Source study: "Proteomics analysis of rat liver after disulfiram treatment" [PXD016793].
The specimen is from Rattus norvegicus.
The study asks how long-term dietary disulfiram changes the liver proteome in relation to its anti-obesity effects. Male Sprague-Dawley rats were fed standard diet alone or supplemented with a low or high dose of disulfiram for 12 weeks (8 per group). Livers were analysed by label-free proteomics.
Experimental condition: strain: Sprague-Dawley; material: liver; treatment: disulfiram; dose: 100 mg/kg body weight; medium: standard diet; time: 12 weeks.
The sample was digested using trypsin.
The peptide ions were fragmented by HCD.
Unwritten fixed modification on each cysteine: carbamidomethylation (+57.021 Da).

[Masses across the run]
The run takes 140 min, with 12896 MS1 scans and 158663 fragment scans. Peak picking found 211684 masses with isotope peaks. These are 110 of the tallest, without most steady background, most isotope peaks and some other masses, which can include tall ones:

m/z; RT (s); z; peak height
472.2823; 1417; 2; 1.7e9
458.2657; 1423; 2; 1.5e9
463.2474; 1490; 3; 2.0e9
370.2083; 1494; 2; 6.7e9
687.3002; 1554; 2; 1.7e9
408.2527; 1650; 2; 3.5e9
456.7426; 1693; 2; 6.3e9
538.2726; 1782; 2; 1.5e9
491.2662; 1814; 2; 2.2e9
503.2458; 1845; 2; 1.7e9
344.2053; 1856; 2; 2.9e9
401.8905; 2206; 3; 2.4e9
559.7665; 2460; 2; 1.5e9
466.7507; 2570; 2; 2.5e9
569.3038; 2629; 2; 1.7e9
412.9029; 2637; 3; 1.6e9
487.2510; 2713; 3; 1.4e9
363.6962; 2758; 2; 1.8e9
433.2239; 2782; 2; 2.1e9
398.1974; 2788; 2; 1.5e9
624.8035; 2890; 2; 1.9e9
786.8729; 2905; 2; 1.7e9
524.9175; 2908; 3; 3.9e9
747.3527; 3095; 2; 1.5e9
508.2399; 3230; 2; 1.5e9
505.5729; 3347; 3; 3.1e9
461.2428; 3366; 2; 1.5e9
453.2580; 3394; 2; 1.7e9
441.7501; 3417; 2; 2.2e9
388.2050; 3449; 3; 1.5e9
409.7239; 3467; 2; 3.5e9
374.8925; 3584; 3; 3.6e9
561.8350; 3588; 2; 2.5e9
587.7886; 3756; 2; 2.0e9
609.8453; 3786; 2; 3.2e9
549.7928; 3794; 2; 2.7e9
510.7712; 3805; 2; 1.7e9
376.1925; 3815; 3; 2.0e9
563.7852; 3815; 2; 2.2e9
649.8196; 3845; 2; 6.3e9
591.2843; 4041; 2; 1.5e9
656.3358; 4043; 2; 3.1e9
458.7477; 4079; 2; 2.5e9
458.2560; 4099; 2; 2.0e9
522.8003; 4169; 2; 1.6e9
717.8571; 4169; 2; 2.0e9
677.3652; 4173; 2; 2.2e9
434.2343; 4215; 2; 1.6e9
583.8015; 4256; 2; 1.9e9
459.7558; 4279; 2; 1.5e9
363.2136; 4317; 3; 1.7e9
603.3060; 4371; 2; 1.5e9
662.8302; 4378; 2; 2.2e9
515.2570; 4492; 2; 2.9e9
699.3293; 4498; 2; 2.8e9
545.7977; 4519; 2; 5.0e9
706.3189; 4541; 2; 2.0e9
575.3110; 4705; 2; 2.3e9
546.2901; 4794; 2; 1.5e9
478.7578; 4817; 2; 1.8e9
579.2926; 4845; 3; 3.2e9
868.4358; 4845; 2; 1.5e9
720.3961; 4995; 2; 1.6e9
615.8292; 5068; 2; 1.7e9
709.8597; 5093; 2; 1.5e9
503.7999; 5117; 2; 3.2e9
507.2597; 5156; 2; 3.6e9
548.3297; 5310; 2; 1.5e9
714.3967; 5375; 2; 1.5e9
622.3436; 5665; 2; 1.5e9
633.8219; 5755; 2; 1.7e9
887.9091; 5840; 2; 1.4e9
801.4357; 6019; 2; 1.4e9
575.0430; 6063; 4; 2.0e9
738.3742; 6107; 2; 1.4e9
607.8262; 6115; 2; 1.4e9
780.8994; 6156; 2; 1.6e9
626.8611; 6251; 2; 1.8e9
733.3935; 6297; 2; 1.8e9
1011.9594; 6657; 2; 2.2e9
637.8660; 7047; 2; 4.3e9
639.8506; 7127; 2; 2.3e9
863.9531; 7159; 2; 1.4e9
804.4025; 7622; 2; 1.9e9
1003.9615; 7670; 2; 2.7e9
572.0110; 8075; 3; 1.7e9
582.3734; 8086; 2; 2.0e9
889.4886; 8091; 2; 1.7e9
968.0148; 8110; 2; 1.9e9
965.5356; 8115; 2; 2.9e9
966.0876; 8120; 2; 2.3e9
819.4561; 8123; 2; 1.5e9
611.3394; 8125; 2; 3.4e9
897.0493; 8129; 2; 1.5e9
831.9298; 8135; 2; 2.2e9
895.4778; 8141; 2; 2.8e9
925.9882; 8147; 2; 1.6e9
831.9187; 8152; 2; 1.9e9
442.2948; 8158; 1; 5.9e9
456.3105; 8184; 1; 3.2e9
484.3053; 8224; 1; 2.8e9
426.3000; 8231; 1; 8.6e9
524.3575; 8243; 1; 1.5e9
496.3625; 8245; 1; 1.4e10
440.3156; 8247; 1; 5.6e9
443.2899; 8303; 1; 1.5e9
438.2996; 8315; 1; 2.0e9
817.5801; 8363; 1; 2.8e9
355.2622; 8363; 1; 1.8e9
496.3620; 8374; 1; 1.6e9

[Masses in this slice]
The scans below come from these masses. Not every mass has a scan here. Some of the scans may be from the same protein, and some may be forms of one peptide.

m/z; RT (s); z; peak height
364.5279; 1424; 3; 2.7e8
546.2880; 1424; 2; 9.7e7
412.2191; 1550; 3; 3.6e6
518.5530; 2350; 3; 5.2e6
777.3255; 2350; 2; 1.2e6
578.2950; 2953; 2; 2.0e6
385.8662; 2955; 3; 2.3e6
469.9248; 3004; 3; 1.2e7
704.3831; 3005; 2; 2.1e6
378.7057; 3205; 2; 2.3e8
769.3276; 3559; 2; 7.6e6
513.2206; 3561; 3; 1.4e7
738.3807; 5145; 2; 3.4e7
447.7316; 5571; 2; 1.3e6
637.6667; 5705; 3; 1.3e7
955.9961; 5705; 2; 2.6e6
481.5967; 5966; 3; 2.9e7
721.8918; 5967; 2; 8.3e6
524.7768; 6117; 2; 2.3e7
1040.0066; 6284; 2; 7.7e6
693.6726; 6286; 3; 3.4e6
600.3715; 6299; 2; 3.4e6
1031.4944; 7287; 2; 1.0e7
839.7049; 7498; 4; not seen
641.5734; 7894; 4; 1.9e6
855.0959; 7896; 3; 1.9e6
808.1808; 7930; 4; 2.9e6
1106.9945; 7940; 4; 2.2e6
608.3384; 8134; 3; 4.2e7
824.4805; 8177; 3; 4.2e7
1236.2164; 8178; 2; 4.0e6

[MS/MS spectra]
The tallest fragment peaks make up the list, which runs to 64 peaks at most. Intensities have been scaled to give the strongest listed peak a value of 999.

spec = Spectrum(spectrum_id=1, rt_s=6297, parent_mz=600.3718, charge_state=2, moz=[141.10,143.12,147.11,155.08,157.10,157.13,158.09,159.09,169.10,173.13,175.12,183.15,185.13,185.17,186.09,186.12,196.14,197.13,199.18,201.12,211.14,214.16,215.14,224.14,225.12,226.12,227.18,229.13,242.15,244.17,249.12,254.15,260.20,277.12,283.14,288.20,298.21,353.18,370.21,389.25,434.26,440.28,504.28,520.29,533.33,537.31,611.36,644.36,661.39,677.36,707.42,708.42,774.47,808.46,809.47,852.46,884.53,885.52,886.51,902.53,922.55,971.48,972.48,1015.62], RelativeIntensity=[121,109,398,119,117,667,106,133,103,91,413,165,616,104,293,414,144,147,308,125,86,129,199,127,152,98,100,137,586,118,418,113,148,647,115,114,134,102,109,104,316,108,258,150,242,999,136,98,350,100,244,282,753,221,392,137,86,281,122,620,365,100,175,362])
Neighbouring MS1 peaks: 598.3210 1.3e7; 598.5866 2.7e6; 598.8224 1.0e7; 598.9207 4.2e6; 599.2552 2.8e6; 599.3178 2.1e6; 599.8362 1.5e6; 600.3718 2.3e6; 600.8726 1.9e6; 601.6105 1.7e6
Matched peaks: 147.11 y1 +K | 434.26 y3 +MR | 661.39 y5 +RA | 774.47 y6 +I | 902.53 y7 +Q | 1015.62 y8 +L | 185.13 b2 +AL | 298.21 b3 +L | 644.36 y5-NH3 | 885.52 y7-NH3 | 157.13 a2
Candidate peptides: {"ALLQIRAMRK": "95%"}
From: E3 ubiquitin ligase Rnf157 (Rnf157, M0R5D6)

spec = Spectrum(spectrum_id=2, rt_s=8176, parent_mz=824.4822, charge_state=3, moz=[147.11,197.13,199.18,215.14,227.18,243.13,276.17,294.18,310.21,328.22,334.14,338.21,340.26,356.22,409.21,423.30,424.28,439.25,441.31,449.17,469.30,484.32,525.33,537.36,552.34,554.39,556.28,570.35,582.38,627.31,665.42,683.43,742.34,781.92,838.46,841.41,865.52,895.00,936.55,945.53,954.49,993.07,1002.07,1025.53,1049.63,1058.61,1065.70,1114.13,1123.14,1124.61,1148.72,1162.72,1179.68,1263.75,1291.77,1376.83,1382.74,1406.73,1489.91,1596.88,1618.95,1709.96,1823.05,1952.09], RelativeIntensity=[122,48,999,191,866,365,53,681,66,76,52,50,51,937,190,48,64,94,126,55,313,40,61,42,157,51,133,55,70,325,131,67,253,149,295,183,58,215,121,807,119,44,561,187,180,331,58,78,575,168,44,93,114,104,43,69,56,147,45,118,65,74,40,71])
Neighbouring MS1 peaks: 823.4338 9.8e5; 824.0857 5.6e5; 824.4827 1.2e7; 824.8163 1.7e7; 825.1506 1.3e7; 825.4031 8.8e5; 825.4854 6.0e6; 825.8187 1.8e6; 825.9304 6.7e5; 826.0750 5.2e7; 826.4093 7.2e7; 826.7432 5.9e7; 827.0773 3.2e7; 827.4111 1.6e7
Matched peaks: 147.11 y1 +K | 294.18 y2 +F | 409.21 y3 +D | 556.28 y4 +F | 627.31 y5 +A | 742.34 y6 +D | 841.41 y7 +V | 954.49 y8 +L | 1025.53 y9 +A | 1406.73 y13 | 781.92 y14²⁺ +R | 838.46 y15²⁺ +I | 895.00 y16²⁺ +L | 945.53 y17²⁺ +T | 1002.07 y18²⁺ +L | 1058.61 y19²⁺ +L | 1123.14 y20²⁺ +E | 1179.68 y21²⁺ +L | 227.18 b2 +IL | 356.22 b3 +E | 469.30 b4 +L | 582.38 b5 +L | 683.43 b6 +T | 1065.70 b9 +LIR | 276.17 y2-H2O | 993.07 y18-H2O²⁺ | 1114.13 y20-H2O²⁺ | 338.21 b3-H2O | 665.42 b6-H2O | 199.18 a2 | 328.22 a3 | 441.31 a4 | 554.39 a5 | 197.13 internal LT-H2O | 215.14 internal LT | 243.13 internal LE | 334.14 internal DAF | 449.17 internal DAFD | 484.32 internal TLIR
Candidate peptides: {"ILELLTLIRPNAVALVDAFDFK": "99%"}
From: Peroxisomal acyl-coenzyme A oxidase 1 (Acox1, P07872)

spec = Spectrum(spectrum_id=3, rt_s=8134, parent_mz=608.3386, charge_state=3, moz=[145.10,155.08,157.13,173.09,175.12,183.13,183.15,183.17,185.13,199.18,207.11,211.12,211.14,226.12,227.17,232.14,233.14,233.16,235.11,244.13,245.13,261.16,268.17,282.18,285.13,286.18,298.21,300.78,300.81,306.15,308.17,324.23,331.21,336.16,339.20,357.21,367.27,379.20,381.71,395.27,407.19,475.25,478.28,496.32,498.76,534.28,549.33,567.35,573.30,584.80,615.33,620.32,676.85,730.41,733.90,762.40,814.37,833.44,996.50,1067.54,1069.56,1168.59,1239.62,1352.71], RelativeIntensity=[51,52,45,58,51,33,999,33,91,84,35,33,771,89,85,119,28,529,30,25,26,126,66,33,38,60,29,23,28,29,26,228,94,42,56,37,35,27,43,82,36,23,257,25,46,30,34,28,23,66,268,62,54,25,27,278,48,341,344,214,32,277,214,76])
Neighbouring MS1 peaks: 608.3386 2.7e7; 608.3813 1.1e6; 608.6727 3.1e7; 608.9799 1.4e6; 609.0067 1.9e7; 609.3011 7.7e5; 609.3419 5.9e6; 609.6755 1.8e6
Matched peaks: 175.12 y1 +R | 232.14 y2 +G | 331.21 y3 +V | 478.28 y4 +F | 615.33 y5 +H | 308.17 y5²⁺ | 762.40 y6 +F | 381.71 y6²⁺ | 833.44 y7 +A | 996.50 y8 +Y | 498.76 y8²⁺ | 1067.54 y9 +A | 534.28 y9²⁺ | 1168.59 y10 +T | 584.80 y10²⁺ | 1239.62 y11 +A | 620.32 y11²⁺ | 1352.71 y12 +L | 676.85 y12²⁺ | 261.16 b2 +LF | 233.16 a2 | 145.10 internal AT-CO | 155.08 internal AT-H2O | 157.13 internal LA-CO | 173.09 internal AT | 183.15 internal PL-CO | 185.13 internal LA | 199.18 internal LL-CO | 207.11 internal AY-CO | 211.14 internal PL | 226.12 internal ATA-H2O | 227.17 internal LL | 235.11 internal AY | 244.13 internal ATA | 245.13 internal FP | 268.17 internal LAT-H2O | 285.13 internal FH | 286.18 internal LAT | 298.21 internal LLA | 306.15 internal AYA | 324.23 internal PLL | 336.16 internal TAY | 357.21 internal LATA | 395.27 internal PLLA | 496.32 internal PLLAT | 567.35 internal PLLATA
Candidate peptides: {"LFPLLATAYAFHFVGR": "99%"}
From: Peroxisomal acyl-coenzyme A oxidase 1 (Acox1, P07872)

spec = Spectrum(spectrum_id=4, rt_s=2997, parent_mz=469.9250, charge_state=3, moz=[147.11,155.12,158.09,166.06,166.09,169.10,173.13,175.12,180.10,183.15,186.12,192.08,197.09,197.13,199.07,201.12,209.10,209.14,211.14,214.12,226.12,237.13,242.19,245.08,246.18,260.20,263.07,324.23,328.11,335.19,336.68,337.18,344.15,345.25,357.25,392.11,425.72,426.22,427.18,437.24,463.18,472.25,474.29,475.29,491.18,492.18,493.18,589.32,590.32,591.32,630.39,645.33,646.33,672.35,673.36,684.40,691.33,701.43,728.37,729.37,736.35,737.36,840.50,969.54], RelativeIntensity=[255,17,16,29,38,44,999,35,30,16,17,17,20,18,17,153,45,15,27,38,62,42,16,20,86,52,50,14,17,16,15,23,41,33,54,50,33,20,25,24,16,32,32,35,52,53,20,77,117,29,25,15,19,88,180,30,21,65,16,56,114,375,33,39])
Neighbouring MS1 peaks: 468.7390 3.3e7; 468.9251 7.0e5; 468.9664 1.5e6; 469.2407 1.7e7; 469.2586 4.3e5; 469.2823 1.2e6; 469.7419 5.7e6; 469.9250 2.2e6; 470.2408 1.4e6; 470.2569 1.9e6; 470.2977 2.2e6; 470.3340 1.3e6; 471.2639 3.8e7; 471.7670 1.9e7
Matched peaks: 147.11 y1 +K | 335.19 y3 +ST | 472.25 y4 +H | 684.40 y6 +VL | 840.50 y8 +GV | 969.54 y9 +E | 214.12 b2 +VN | 589.32 y11-NH3²⁺ | 646.33 y12-NH3²⁺ | 197.09 b2-NH3 | 186.12 a2
Candidate peptides: {"VNPQEGVVLHSTK": "90%"}
From: Bifunctional UDP-N-acetylglucosamine 2-epimerase/N-acetylmannosamine kinase (Gne, O35826)

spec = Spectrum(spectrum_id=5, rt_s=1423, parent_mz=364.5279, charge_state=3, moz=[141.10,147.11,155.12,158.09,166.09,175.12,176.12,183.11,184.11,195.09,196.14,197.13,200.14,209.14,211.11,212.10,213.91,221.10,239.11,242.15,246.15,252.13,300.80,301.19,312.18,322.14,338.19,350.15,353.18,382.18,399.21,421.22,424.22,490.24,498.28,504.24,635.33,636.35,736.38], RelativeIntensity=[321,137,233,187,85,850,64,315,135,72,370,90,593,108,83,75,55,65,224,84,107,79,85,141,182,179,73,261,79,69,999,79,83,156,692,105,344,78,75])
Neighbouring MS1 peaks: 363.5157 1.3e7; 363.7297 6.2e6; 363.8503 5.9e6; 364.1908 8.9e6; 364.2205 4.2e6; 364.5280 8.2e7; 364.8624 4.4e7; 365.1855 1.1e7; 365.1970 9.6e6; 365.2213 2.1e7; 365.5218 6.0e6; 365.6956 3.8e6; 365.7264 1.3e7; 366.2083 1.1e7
Matched peaks: 175.12 y1 +R | 312.18 y2 +H | 399.21 y3 +S | 498.28 y4 +V | 635.33 y5 +H | 736.38 y6 +T | 158.09 y1-NH3 | 382.18 y3-NH3 | 211.11 b2-NH3 | 338.19 b3-H2O | 200.14 a2 | 221.10 internal TH-H2O | 239.11 internal TH | 242.15 internal LQ
Candidate peptides: {"NLQTHVSHR": "99%"}
From: Peroxisomal acyl-coenzyme A oxidase 1 (Acox1, P07872)

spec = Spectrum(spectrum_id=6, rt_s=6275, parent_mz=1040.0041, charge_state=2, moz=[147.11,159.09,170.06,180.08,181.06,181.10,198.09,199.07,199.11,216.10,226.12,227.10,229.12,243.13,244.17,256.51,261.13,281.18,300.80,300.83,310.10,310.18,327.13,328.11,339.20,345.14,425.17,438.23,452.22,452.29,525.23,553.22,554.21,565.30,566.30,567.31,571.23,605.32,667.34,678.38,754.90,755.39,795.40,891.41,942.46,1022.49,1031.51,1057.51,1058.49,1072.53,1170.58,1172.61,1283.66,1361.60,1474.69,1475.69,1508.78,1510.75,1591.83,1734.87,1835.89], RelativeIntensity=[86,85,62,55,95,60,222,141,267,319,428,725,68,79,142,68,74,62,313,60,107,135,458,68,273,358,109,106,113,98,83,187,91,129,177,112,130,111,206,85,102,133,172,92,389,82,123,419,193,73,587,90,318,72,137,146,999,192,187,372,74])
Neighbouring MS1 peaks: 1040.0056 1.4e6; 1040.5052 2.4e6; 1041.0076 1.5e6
Matched peaks: 147.11 y1 +K | 310.18 y2 +Y | 438.23 y3 +Q | 566.30 y4 +Q | 667.34 y5 +T | 795.40 y6 +Q | 942.46 y7 +F | 1057.51 y8 +D | 1170.58 y9 +L | 1283.66 y10 +I | 1508.78 y12 +PQ | 754.90 y12²⁺ | 1734.87 y14 +PE | 216.10 b2 +QS | 345.14 b3 +E | 571.23 b5 +PE | 198.09 b2-H2O | 199.07 b2-NH3 | 327.13 b3-H2O | 328.11 b3-NH3 | 425.17 b4-NH3 | 553.22 b5-H2O | 554.21 b5-NH3 | 891.41 b8-H2O | 199.11 internal EP-CO | 226.12 internal PQ | 227.10 internal EP | 229.12 internal LD | 339.20 internal PQI | 452.22 internal PEPQ | 452.29 internal PQIL | 565.30 internal PEPQI | 567.31 internal PQILD | 678.38 internal PEPQIL | 755.39 y12²⁺ 13C
Candidate peptides: {"QSEPEPQILDFQTQQYK": "99%"}
From: Peroxisomal acyl-coenzyme A oxidase 1 (Acox1, P07872)

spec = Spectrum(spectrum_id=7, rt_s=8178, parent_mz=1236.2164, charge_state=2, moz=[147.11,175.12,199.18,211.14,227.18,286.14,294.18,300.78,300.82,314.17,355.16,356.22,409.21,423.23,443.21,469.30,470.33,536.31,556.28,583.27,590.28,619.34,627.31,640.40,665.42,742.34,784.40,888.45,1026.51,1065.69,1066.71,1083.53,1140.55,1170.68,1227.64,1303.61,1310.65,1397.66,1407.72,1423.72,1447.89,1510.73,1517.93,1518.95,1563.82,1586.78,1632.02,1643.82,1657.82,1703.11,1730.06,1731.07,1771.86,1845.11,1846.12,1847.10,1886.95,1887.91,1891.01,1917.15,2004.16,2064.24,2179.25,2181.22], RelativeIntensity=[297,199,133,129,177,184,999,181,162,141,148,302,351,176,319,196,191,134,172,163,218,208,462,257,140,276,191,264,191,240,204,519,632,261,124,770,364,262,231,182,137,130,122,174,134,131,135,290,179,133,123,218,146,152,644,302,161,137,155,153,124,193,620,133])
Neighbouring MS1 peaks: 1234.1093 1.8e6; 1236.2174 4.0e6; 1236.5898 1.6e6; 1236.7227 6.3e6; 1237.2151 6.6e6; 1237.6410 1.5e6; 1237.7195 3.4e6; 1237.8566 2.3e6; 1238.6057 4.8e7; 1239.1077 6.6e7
Same neutral mass as scan 2, at another charge and at about the same time. Recurring here: that scan's b4, b9, y1, y2, y3, y4, y5 and y6.
Matched peaks: 147.11 y1 +K | 294.18 y2 +F | 409.21 y3 +D | 556.28 y4 +F | 627.31 y5 +A | 742.34 y6 +D | 227.18 b2 +IL | 356.22 b3 +E | 469.30 b4 +L | 1065.69 b9 | 1517.93 b14 | 1845.11 b17 +LVD | 1170.68 y21-H2O²⁺ | 665.42 b6-H2O | 199.18 a2 | 286.14 internal VDA
Candidate peptides: {"ILELLTLIRPNAVALVDAFDFK": "99%"}
From: Peroxisomal acyl-coenzyme A oxidase 1 (Acox1, P07872)

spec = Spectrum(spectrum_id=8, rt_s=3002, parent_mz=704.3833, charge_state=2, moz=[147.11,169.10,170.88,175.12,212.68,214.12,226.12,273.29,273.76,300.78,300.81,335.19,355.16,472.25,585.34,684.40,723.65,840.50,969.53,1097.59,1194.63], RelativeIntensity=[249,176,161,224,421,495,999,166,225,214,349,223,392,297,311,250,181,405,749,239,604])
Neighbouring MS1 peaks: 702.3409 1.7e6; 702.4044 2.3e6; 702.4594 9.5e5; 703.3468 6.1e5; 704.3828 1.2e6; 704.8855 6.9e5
Same neutral mass as scan 4, at another charge and at about the same time. The peaks in common include that scan's b2, y1, y3, y4, y6, y8 and y9.
Matched peaks: 147.11 y1 +K | 335.19 y3 +ST | 472.25 y4 +H | 585.34 y5 +L | 684.40 y6 +V | 840.50 y8 +GV | 969.53 y9 +E | 1097.59 y10 +Q | 1194.63 y11 +P | 214.12 b2 +VN | 226.12 internal PQ | 355.16 internal PQE
Candidate peptides: {"VNPQEGVVLHSTK": "99%"}
From: Bifunctional UDP-N-acetylglucosamine 2-epimerase/N-acetylmannosamine kinase (Gne, O35826)

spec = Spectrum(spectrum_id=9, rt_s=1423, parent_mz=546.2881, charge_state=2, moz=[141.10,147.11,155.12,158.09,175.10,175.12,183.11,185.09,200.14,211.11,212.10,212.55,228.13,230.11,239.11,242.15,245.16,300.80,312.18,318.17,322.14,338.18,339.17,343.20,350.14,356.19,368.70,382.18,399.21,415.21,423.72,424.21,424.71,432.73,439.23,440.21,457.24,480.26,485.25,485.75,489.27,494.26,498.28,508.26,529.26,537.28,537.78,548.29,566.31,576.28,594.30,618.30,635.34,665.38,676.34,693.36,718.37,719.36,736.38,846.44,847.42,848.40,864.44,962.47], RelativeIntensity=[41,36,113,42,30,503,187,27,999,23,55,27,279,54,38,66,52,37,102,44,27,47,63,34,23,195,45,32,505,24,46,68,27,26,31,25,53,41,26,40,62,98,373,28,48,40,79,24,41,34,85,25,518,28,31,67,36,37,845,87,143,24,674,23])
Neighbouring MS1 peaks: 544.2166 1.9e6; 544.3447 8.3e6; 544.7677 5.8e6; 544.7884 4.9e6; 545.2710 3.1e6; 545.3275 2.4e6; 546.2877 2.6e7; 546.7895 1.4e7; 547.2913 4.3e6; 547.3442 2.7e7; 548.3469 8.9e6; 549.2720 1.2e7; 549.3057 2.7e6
Same neutral mass as scan 5, at another charge and at about the same time. Shared peaks include that scan's y1, y2, y3, y4, y5 and y6.
Matched peaks: 175.12 y1 +R | 312.18 y2 +H | 399.21 y3 +S | 498.28 y4 +V | 635.34 y5 +H | 318.17 y5²⁺ | 736.38 y6 +T | 368.70 y6²⁺ | 864.44 y7 +Q | 432.73 y7²⁺ | 489.27 y8²⁺ +L | 228.13 b2 +NL | 356.19 b3 +Q | 457.24 b4 +T | 594.30 b5 +H | 693.36 b6 +V | 158.09 y1-NH3 | 382.18 y3-NH3 | 718.37 y6-H2O | 719.36 y6-NH3 | 846.44 y7-H2O | 847.42 y7-NH3 | 423.72 y7-H2O²⁺ | 424.21 y7-NH3²⁺ | 211.11 b2-NH3 | 338.18 b3-H2O | 339.17 b3-NH3 | 439.23 b4-H2O | 440.21 b4-NH3 | 576.28 b5-H2O | 676.34 b6-NH3 | 200.14 a2 | 566.31 a5 | 537.28 precursor-H2O²⁺ | 537.78 precursor-NH3²⁺ | 212.10 internal QT-H2O | 230.11 internal QT | 239.11 internal TH | 242.15 internal LQ | 343.20 internal LQT
Candidate peptides: {"NLQTHVSHR": "99%"}
From: Peroxisomal acyl-coenzyme A oxidase 1 (Acox1, P07872)

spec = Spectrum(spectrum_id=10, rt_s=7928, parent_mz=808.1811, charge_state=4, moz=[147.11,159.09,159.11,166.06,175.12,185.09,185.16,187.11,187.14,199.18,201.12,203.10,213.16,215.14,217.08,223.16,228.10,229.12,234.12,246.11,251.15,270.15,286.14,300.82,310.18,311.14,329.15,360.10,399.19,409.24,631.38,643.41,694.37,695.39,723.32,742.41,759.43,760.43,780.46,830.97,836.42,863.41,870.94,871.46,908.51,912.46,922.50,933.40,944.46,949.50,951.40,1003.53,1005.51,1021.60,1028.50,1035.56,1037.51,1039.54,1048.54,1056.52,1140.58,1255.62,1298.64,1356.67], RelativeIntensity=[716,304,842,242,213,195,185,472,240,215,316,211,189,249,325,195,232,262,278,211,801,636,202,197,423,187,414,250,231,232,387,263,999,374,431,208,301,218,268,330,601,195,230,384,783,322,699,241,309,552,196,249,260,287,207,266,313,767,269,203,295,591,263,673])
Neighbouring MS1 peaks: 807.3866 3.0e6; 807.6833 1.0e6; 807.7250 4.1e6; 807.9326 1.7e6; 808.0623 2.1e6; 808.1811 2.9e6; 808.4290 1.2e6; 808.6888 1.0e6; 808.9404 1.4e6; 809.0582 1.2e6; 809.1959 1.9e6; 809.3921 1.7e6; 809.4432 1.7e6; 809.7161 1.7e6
Matched peaks: 147.11 y1 +K | 643.41 y6 | 780.46 y7 +H | 1021.60 y10 +GAL | 830.97 y16²⁺ | 251.15 b2 +LH | 723.32 b6 | 836.42 b7 +L | 949.50 b8 +L | 201.12 y2-NH3 | 223.16 a2 | 286.14 internal VEG | 360.10 internal DED
Candidate peptides: {"LHDEDLLLVEGM(ox)SVPKDEAVGALHLIQAAK via the M+2 peak": "90%"}
From: Bifunctional UDP-N-acetylglucosamine 2-epimerase/N-acetylmannosamine kinase (Gne, O35826)

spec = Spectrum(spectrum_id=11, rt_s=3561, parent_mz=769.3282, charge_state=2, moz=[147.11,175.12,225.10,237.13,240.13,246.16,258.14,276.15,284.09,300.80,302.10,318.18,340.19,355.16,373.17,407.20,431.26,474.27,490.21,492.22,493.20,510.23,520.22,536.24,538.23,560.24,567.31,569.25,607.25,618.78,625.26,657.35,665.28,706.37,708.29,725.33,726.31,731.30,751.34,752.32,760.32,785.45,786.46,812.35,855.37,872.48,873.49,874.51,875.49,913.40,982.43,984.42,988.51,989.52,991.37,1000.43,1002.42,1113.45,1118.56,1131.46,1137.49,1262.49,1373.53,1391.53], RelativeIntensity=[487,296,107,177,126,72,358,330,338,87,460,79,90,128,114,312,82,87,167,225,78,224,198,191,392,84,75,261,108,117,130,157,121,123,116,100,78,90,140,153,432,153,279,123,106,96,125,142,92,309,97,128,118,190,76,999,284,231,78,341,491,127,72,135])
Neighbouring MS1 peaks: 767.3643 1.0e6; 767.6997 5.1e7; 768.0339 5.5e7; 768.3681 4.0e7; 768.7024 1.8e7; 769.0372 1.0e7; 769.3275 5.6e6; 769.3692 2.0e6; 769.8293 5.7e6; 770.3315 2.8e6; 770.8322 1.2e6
Matched peaks: 147.11 y1 +K | 276.15 y2 +E | 407.20 y3 +M | 536.24 y4 +E | 665.28 y5 +E | 812.35 y6 +F | 913.40 y7 +T | 1000.43 y8 +S | 1137.49 y9 +H | 569.25 y9²⁺ | 618.78 y10²⁺ +V | 302.10 b3 +EGD | 538.23 b5 +VH | 625.26 b6 +S | 726.31 b7 +T | 1002.42 b9 +FE | 1131.46 b10 +E | 1262.49 b11 +M | 1391.53 b12 +E | 258.14 y2-H2O | 982.43 y8-H2O | 560.24 y9-H2O²⁺ | 284.09 b3-H2O | 520.22 b5-H2O | 607.25 b6-H2O | 708.29 b7-H2O | 855.37 b8-H2O | 1113.45 b10-H2O | 1373.53 b12-H2O | 510.23 a5 | 760.32 precursor-H2O²⁺ | 225.10 internal HS | 237.13 internal VH
Candidate peptides: {"EGDVHSTFEEMEK": "99%"}
From: 3-oxoacyl-[acyl-carrier-protein] reductase (Cbr4, Q7TS56)

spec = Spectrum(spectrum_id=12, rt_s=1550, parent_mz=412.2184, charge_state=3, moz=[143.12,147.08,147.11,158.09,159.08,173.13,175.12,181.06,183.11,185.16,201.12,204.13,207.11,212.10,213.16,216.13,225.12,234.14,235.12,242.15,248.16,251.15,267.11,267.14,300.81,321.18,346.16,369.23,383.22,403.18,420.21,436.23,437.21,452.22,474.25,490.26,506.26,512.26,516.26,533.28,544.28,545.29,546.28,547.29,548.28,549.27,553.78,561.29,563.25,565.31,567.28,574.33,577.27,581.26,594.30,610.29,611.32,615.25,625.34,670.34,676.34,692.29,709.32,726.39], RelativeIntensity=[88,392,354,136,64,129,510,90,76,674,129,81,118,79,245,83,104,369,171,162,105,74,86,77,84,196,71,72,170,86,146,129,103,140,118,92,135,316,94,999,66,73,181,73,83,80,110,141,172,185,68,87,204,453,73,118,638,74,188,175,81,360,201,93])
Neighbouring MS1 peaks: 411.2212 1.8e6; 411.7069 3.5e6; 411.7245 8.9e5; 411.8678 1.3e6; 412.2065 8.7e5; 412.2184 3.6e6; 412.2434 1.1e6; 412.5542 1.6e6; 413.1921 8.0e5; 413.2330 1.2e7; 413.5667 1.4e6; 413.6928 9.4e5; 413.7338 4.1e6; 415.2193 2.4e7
Matched peaks: 175.12 y1 +R | 436.23 y3 +NF | 533.28 y4 +P | 267.14 y4²⁺ | 670.34 y5 +H | 553.78 y9²⁺ | 565.31 b5 | 158.09 y1-NH3 | 516.26 y4-NH3 | 547.29 b5-H2O | 548.28 b5-NH3 | 437.21 internal GIEH
Candidate peptides: {"KGIEHHPNFR": "99%"}
From: Bifunctional UDP-N-acetylglucosamine 2-epimerase/N-acetylmannosamine kinase (Gne, O35826)

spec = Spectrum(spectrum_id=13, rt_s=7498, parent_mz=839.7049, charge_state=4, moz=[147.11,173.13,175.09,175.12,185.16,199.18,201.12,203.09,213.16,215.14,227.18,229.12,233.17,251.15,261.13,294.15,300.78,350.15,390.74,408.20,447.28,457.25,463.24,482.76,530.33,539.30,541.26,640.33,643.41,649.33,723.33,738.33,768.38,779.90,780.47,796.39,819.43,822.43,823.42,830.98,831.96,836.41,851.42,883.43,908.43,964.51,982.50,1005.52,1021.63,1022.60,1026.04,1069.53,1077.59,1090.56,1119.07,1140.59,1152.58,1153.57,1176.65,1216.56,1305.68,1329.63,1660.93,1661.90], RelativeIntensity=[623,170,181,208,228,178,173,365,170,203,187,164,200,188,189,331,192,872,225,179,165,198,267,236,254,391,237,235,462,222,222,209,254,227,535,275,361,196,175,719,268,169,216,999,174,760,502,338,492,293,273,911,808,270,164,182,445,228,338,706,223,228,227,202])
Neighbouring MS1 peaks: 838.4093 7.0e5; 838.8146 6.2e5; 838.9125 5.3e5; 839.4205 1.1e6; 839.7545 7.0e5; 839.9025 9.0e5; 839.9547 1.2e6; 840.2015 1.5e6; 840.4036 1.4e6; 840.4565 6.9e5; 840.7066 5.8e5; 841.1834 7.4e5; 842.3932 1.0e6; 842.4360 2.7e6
Matched peaks: 147.11 y1 +K | 530.33 y5 | 643.41 y6 +L | 780.47 y7 +H | 390.74 y7²⁺ | 447.28 y8²⁺ +L | 1021.63 y10 +GA | 1660.93 y16 | 830.98 y16²⁺ | 1026.04 y20²⁺ | 1090.56 y21²⁺ +E | 738.33 b6 | 851.42 b7 +L | 964.51 b8 +L | 482.76 b8²⁺ | 1077.59 b9 +L | 539.30 b9²⁺ | 1176.65 b10 +V | 1305.68 b11 +E | 201.12 y2-NH3 | 541.26 internal PKDEA | 640.33 internal PKDEAV
Candidate peptides: {"KLHDEDLLLVEGM(ox)SVPKDEAVGALHLIQAAK": "90%"}
From: Bifunctional UDP-N-acetylglucosamine 2-epimerase/N-acetylmannosamine kinase (Gne, O35826)

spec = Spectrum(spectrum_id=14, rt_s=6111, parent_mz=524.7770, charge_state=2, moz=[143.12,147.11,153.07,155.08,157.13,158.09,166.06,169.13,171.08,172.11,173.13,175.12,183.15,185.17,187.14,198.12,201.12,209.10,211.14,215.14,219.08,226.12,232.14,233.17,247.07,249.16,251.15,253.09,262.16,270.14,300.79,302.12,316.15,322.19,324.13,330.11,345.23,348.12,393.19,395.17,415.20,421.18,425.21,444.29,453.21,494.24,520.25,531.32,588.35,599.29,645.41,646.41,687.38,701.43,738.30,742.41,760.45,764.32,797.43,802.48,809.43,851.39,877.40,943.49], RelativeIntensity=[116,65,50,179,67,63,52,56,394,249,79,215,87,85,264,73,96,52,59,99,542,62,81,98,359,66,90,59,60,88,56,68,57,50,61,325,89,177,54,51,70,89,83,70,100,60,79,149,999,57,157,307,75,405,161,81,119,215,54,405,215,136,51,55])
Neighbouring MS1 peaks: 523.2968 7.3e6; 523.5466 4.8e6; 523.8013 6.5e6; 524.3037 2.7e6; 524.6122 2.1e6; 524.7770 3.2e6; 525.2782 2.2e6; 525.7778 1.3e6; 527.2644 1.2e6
Matched peaks: 175.12 y1 +R | 232.14 y2 +G | 345.23 y3 +L | 444.29 y4 +V | 531.32 y5 +S | 588.35 y6 +G | 701.43 y7 +L | 802.48 y8 +T | 247.07 b2 +DM | 348.12 b3 +T | 158.09 y1-NH3 | 330.11 b3-H2O | 219.08 a2 | 187.14 internal TL-CO | 215.14 internal TL
Candidate peptides: {"DMTLGSVLGR": "99%"}
From: Peroxisomal acyl-coenzyme A oxidase 1 (Acox1, P07872)

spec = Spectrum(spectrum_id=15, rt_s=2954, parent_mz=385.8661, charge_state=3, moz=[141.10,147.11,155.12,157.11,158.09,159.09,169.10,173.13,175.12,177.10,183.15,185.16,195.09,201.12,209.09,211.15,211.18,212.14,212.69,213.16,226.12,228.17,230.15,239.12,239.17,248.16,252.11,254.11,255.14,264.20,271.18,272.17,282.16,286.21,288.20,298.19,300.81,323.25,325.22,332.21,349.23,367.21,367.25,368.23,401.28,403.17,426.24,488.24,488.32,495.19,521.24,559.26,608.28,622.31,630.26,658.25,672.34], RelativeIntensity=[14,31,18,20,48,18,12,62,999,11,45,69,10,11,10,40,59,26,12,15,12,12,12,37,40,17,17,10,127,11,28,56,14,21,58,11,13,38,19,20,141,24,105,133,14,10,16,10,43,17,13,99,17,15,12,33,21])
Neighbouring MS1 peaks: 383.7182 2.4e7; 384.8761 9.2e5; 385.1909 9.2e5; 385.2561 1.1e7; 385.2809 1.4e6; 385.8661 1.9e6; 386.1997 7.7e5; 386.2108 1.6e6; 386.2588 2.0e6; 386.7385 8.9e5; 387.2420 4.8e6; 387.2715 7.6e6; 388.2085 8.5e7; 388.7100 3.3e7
Matched peaks: 175.12 y1 +R | 288.20 y2 +I | 488.32 y4 +SI | 521.24 b4 | 157.11 y1-H2O | 158.09 y1-NH3 | 271.18 y2-NH3 | 226.12 b2-NH3 | 173.13 internal SI-CO | 201.12 internal SI
Candidate peptides: {"NKDYM(ox)SIIR": "99%"}
From: Bifunctional UDP-N-acetylglucosamine 2-epimerase/N-acetylmannosamine kinase (Gne, O35826)

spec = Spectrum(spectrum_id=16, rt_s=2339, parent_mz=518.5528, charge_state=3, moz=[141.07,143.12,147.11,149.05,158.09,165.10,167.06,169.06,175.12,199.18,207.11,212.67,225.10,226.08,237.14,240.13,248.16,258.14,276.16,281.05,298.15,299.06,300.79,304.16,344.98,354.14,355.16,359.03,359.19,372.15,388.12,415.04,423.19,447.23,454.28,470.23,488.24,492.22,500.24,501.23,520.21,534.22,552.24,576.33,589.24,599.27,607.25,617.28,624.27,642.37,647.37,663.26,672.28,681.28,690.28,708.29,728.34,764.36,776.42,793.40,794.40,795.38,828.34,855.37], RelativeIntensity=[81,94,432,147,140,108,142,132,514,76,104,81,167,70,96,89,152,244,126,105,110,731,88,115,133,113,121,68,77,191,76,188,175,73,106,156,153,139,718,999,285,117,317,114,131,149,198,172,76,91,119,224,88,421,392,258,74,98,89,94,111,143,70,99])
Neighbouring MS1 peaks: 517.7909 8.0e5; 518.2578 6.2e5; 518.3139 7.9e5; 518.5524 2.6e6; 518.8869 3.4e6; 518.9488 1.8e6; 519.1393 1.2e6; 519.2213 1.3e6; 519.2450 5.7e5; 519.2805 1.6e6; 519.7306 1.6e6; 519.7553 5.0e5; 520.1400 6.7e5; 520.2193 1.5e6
Relative to scan 11, this peptide measures about 15.99 Da heavier. Recurring here: that scan's y1 and y2. Shifted by that mass: that scan's y3 to 423.19, y4 to 552.24, y5 to 681.28, y6 to 828.34.
Matched peaks: 147.11 y1 +K | 276.16 y2 +E | 423.19 y3 +M(ox) | 552.24 y4 +E | 681.28 y5 +E | 828.34 y6 +F | 258.14 y2-H2O | 359.19 y3-CH4SO | 488.24 y4-CH4SO | 534.22 y4-H2O | 617.28 y5-CH4SO | 663.26 y5-H2O | 169.06 b2-H2O | 520.21 b5-H2O | 607.25 b6-H2O | 708.29 b7-H2O | 855.37 b8-H2O
Candidate peptides: {"EGDVHSTFEEM(ox)EK": "99%"}
From: 3-oxoacyl-[acyl-carrier-protein] reductase (Cbr4, Q7TS56)

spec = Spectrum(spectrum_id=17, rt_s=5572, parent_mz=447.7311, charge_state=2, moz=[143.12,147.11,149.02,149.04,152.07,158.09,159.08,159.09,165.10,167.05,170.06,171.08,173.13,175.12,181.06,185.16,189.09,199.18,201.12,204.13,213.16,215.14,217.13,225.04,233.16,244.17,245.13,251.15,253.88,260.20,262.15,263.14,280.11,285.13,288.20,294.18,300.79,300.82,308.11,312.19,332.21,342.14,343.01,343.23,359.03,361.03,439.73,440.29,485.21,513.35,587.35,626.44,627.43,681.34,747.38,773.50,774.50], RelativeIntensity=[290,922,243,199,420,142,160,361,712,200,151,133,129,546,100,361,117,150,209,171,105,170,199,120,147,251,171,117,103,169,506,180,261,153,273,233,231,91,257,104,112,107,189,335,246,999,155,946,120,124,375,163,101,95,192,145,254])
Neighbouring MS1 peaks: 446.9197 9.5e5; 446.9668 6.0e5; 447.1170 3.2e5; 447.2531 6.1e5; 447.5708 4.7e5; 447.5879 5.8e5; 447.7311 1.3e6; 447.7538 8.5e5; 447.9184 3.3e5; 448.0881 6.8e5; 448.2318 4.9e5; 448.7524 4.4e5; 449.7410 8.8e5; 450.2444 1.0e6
Matched peaks: 147.11 y1 +K | 343.23 y3 +PV | 440.29 y4 +P | 587.35 y5 +F | 294.18 y5²⁺ | 747.38 y6 +C | 308.11 b2 +FC | 280.11 a2
Candidate peptides: {"FCFPPVK": "99%"}
From: Bifunctional UDP-N-acetylglucosamine 2-epimerase/N-acetylmannosamine kinase (Gne, O35826)

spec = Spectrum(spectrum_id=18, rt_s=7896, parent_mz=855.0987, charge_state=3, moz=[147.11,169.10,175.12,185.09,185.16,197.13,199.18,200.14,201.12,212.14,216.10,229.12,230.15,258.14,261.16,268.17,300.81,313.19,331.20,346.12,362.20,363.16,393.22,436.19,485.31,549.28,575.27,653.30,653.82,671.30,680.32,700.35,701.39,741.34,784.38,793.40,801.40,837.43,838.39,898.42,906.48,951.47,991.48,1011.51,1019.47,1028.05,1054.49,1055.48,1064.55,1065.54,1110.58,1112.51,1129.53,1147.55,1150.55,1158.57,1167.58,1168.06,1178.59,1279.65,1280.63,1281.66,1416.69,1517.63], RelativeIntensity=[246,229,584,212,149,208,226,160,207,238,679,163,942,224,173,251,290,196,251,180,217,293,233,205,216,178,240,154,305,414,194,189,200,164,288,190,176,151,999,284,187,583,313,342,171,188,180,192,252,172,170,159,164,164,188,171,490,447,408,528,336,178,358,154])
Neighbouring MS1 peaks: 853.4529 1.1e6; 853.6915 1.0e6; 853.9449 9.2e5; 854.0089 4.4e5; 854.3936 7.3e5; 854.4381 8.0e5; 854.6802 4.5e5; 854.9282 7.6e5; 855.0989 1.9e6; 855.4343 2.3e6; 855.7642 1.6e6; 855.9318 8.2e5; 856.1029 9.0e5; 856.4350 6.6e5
Matched peaks: 175.12 y1 +R | 436.19 y3 +TC | 549.28 y4 +L | 680.32 y5 +M | 838.39 y7 +GT | 951.47 y8 +L | 1064.55 y9 +L | 1178.59 y10 +N | 1279.65 y11 +T | 1416.69 y12 +H | 1167.58 y20²⁺ | 230.15 b2 +TK | 331.20 b3 +T | 575.27 b5 +ED | 1147.55 b10 | 700.35 y12-NH3²⁺ | 1158.57 y20-H2O²⁺ | 212.14 b2-H2O | 313.19 b3-H2O | 201.12 internal LS | 216.10 internal SQ | 346.12 internal TED
Candidate peptides: {"TKTEDMLSQLHTNLLGTMLTCR": "99%"}
From: 3-oxoacyl-[acyl-carrier-protein] reductase (Cbr4, Q7TS56)

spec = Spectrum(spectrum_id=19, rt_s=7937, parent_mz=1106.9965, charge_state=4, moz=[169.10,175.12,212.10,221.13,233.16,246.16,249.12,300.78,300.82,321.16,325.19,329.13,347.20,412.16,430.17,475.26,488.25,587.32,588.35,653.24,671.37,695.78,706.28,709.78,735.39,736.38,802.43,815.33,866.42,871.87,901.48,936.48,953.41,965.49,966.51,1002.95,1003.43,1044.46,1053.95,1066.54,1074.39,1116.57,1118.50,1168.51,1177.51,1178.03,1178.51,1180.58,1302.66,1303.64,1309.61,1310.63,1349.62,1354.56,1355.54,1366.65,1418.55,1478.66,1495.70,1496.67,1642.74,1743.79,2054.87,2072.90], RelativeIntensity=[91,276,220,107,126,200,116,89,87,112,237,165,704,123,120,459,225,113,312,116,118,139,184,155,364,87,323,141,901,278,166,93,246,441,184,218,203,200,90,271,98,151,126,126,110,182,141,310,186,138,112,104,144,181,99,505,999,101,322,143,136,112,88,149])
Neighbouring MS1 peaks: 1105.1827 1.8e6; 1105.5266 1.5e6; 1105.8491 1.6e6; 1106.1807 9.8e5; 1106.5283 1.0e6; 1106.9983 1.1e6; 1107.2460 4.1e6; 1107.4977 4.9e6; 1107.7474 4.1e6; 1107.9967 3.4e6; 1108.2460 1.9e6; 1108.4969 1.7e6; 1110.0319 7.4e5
Matched peaks: 175.12 y1 +R | 246.16 y2 +A | 347.20 y3 +T | 475.26 y4 +Q | 588.35 y5 +L | 735.39 y6 +M(ox) | 866.42 y7 +M | 965.49 y8 +V | 1066.54 y9 +T | 1180.58 y10 +N | 1309.61 y11 +E | 1366.65 y12 +G | 1495.70 y13 +E | 1642.74 y14 +F | 1743.79 y15 +T | 1349.62 y37³⁺ | 1074.39 b10 | 653.24 b13²⁺ +SSG | 1418.55 b14 +I | 709.78 b14²⁺ | 815.33 b16²⁺ +PN | 871.87 b17²⁺ +I | 953.41 b18²⁺ +Y | 1002.95 b19²⁺ +V | 1177.51 b22²⁺ +TFT | 802.43 y7-CH4SO | 1478.66 y13-NH3 | 2054.87 y18-NH3 | 1354.56 b14-CH4SO | 1044.46 b20-H2O²⁺ | 1118.50 b21-NH3²⁺ | 1168.51 b22-H2O²⁺ | 169.10 internal PA | 212.10 internal PN | 221.13 internal TF-CO | 249.12 internal TF | 325.19 internal IPN | 329.13 internal PAC | 488.25 internal PNIY | 587.32 internal PNIYV
Candidate peptides: {"M(ox)ACGGHGYSHSSGIPNIYVTFTPACTFEGENTVMM(ox)LQTAR": "95%"}
From: Peroxisomal acyl-coenzyme A oxidase 1 (Acox1, P07872)

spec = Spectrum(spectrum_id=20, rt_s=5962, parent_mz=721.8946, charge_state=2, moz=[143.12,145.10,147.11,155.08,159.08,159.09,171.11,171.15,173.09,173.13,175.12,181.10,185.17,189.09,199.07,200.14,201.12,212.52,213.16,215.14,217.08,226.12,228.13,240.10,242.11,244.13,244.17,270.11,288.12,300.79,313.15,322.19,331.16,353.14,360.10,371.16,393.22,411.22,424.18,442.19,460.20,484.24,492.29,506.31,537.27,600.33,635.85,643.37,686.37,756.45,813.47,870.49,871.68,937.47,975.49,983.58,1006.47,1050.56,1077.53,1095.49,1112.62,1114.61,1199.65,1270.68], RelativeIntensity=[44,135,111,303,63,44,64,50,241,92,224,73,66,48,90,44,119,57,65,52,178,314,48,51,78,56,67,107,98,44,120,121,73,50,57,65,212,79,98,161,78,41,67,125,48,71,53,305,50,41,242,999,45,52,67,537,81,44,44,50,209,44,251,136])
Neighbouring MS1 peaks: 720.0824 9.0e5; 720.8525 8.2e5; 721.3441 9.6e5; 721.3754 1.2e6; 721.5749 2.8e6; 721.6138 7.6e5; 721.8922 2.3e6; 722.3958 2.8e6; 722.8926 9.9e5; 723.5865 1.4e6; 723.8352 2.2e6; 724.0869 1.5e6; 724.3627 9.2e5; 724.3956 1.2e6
Matched peaks: 175.12 y1 +R | 322.19 y2 +F | 393.22 y3 +A | 506.31 y4 +L | 643.37 y5 +H | 756.45 y6 +I | 813.47 y7 +G | 870.49 y8 +G | 983.58 y9 +L | 492.29 y9²⁺ | 1112.62 y10 +E | 1199.65 y11 +S | 600.33 y11²⁺ | 1270.68 y12 +A | 635.85 y12²⁺ | 686.37 y13²⁺ +T | 173.09 b2 +AT | 244.13 b3 +A | 331.16 b4 +S | 460.20 b5 +E | 937.47 b10 | 1050.56 b11 +L | 155.08 b2-H2O | 226.12 b3-H2O | 313.15 b4-H2O | 442.19 b5-H2O | 145.10 a2 | 143.12 internal LG-CO | 159.08 internal AS | 171.11 internal LG | 189.09 internal SE-CO | 199.07 internal SE-H2O | 217.08 internal SE | 228.13 internal LGG | 270.11 internal ASE-H2O | 288.12 internal ASE
Candidate peptides: {"ATASELGGIHLAFR": "99%"}
From: 3-oxoacyl-[acyl-carrier-protein] reductase (Cbr4, Q7TS56)

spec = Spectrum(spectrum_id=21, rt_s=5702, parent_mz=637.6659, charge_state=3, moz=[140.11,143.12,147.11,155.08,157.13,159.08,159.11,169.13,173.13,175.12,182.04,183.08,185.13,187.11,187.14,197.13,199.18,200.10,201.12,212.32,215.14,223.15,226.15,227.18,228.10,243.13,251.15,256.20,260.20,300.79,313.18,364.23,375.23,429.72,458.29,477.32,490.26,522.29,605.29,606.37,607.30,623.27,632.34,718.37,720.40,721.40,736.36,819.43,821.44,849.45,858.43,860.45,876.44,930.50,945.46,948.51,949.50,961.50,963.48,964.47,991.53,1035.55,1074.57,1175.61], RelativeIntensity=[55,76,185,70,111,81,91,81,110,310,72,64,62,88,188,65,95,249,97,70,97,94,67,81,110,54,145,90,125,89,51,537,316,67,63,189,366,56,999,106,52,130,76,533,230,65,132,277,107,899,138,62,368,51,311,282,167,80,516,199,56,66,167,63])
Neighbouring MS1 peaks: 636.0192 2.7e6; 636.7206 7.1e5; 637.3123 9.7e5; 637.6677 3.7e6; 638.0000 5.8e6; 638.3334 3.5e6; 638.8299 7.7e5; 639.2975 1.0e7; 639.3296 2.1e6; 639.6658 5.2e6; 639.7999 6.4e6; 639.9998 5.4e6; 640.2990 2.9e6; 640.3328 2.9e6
Matched peaks: 175.12 y1 +R | 375.23 y3 +SI | 490.26 y4 +D | 605.29 y5 +D | 718.37 y6 +I | 819.43 y7 +T | 876.44 y8 +G | 963.48 y9 +S | 227.18 b2 +IL | 364.23 b3 +H | 477.32 b4 +I | 720.40 b7 +EGG | 849.45 b8 +E | 948.51 b9 +V | 1035.55 b10 +S | 858.43 y8-H2O | 429.72 y8-H2O²⁺ | 945.46 y9-H2O | 930.50 b9-H2O | 1074.57 b11-H2O | 1175.61 b12-H2O | 199.18 a2 | 159.08 internal GT | 159.11 internal VS-CO | 173.13 internal SI-CO | 187.11 internal VS | 187.14 internal TI-CO | 197.13 internal TI-H2O | 201.12 internal SI | 215.14 internal TI | 223.15 internal LH-CO | 243.13 internal IE | 251.15 internal LH
Candidate peptides: {"ILHIEGGEVSGTIDDSIR": "99%"}
From: Bifunctional UDP-N-acetylglucosamine 2-epimerase/N-acetylmannosamine kinase (Gne, O35826)

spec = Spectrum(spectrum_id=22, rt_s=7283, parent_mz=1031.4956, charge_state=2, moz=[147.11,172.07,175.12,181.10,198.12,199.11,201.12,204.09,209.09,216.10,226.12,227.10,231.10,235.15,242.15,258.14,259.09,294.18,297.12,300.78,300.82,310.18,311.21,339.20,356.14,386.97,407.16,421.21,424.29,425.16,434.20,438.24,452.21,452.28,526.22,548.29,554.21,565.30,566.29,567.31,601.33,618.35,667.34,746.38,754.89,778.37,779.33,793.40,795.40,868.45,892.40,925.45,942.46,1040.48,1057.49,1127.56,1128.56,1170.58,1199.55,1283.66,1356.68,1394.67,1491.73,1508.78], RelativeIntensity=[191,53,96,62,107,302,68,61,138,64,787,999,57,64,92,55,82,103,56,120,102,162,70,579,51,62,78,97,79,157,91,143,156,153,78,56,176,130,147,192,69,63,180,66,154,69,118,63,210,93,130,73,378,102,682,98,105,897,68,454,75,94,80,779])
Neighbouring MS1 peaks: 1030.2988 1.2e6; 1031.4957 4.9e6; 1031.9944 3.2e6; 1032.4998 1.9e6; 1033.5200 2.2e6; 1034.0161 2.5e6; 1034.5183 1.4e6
Relative to scan 6, the neutral mass is about 17.02 Da lighter. Shared peaks include that scan's y5, y6, y7, y8, y9, y10, y12 and y12²⁺. Moved by the same mass: that scan's b5 to 554.21.
Matched peaks: 147.11 y1 +K | 310.18 y2 +Y | 438.24 y3 +Q | 566.29 y4 +Q | 667.34 y5 +T | 795.40 y6 +Q | 942.46 y7 +F | 1057.49 y8 +D | 1170.58 y9 +L | 1283.66 y10 +I | 1508.78 y12 +PQ | 754.89 y12²⁺ | 425.16 b4 | 554.21 b5 +E | 779.33 b7 +PQ | 892.40 b8 +I | 421.21 y3-NH3 | 548.29 y4-H2O | 778.37 y6-NH3 | 925.45 y7-NH3 | 1040.48 y8-NH3 | 1394.67 y11-NH3 | 1491.73 y12-NH3 | 746.38 y12-NH3²⁺ | 407.16 b4-H2O | 526.22 a5 | 198.12 internal PQ-CO | 199.11 internal EP-CO | 209.09 internal EP-H2O | 226.12 internal PQ | 227.10 internal EP | 242.15 internal QI | 339.20 internal PQI | 356.14 internal EPE | 452.21 internal PEPQ | 452.28 internal PQIL | 565.30 internal PEPQI | 567.31 internal PQILD
Candidate peptides: {"(pyro)-QSEPEPQILDFQTQQYK": "98%"}
From: Peroxisomal acyl-coenzyme A oxidase 1 (Acox1, P07872)

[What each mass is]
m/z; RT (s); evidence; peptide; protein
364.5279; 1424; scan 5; NLQTHVSHR; Acox1
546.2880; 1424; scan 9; NLQTHVSHR; Acox1
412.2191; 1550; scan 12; KGIEHHPNFR; Gne
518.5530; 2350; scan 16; EGDVHSTFEEM(ox)EK; Cbr4
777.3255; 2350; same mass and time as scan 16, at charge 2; EGDVHSTFEEM(ox)EK; Cbr4
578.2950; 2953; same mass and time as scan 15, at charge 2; NKDYM(ox)SIIR; Gne
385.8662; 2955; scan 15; NKDYM(ox)SIIR; Gne
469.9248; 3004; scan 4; VNPQEGVVLHSTK; Gne
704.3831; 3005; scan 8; VNPQEGVVLHSTK; Gne
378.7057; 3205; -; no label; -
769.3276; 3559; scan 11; EGDVHSTFEEMEK; Cbr4
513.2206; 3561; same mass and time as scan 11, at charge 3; EGDVHSTFEEMEK; Cbr4
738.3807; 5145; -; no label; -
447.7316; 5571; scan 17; FCFPPVK; Gne
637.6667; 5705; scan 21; ILHIEGGEVSGTIDDSIR; Gne
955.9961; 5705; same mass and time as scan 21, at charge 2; ILHIEGGEVSGTIDDSIR; Gne
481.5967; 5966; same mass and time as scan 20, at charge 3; ATASELGGIHLAFR; Cbr4
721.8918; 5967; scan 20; ATASELGGIHLAFR; Cbr4
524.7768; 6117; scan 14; DMTLGSVLGR; Acox1
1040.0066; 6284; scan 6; QSEPEPQILDFQTQQYK; Acox1
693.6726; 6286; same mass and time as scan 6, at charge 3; QSEPEPQILDFQTQQYK; Acox1
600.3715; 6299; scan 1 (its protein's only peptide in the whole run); ALLQIRAMRK; Rnf157 (rests on one peptide)
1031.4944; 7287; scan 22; (pyro)-QSEPEPQILDFQTQQYK; Acox1
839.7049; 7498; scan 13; KLHDEDLLLVEGM(ox)SVPKDEAVGALHLIQAAK; Gne
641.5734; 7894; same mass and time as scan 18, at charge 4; TKTEDMLSQLHTNLLGTMLTCR; Cbr4
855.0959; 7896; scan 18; TKTEDMLSQLHTNLLGTMLTCR; Cbr4
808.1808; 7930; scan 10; LHDEDLLLVEGM(ox)SVPKDEAVGALHLIQAAK via the M+2 peak; Gne
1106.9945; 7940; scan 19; M(ox)ACGGHGYSHSSGIPNIYVTFTPACTFEGENTVMM(ox)LQTAR; Acox1
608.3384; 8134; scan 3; LFPLLATAYAFHFVGR; Acox1
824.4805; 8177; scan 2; ILELLTLIRPNAVALVDAFDFK; Acox1
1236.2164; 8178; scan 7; ILELLTLIRPNAVALVDAFDFK; Acox1

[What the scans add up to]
- Scans 2, 3, 5, 6, 7, 9, 14, 19 and 22: 6 peptides of Peroxisomal acyl-coenzyme A oxidase 1 (Acox1, P07872). These scans cover residues 314-346, 394-433, 501-509 and 592-623 of its 661 residues.
- Scans 4, 8, 10, 12, 13, 15, 17 and 21: 7 peptides of Bifunctional UDP-N-acetylglucosamine 2-epimerase/N-acetylmannosamine kinase (Gne, O35826). These scans cover residues 130-147, 194-202, 268-277, 387-393, 478-490 and 602-632 of its 722 residues.
- Scans 11, 16, 18 and 20: 3 peptides of 3-oxoacyl-[acyl-carrier-protein] reductase (Cbr4, Q7TS56). These scans cover residues 41-54, 60-72 and 95-116 of its 236 residues.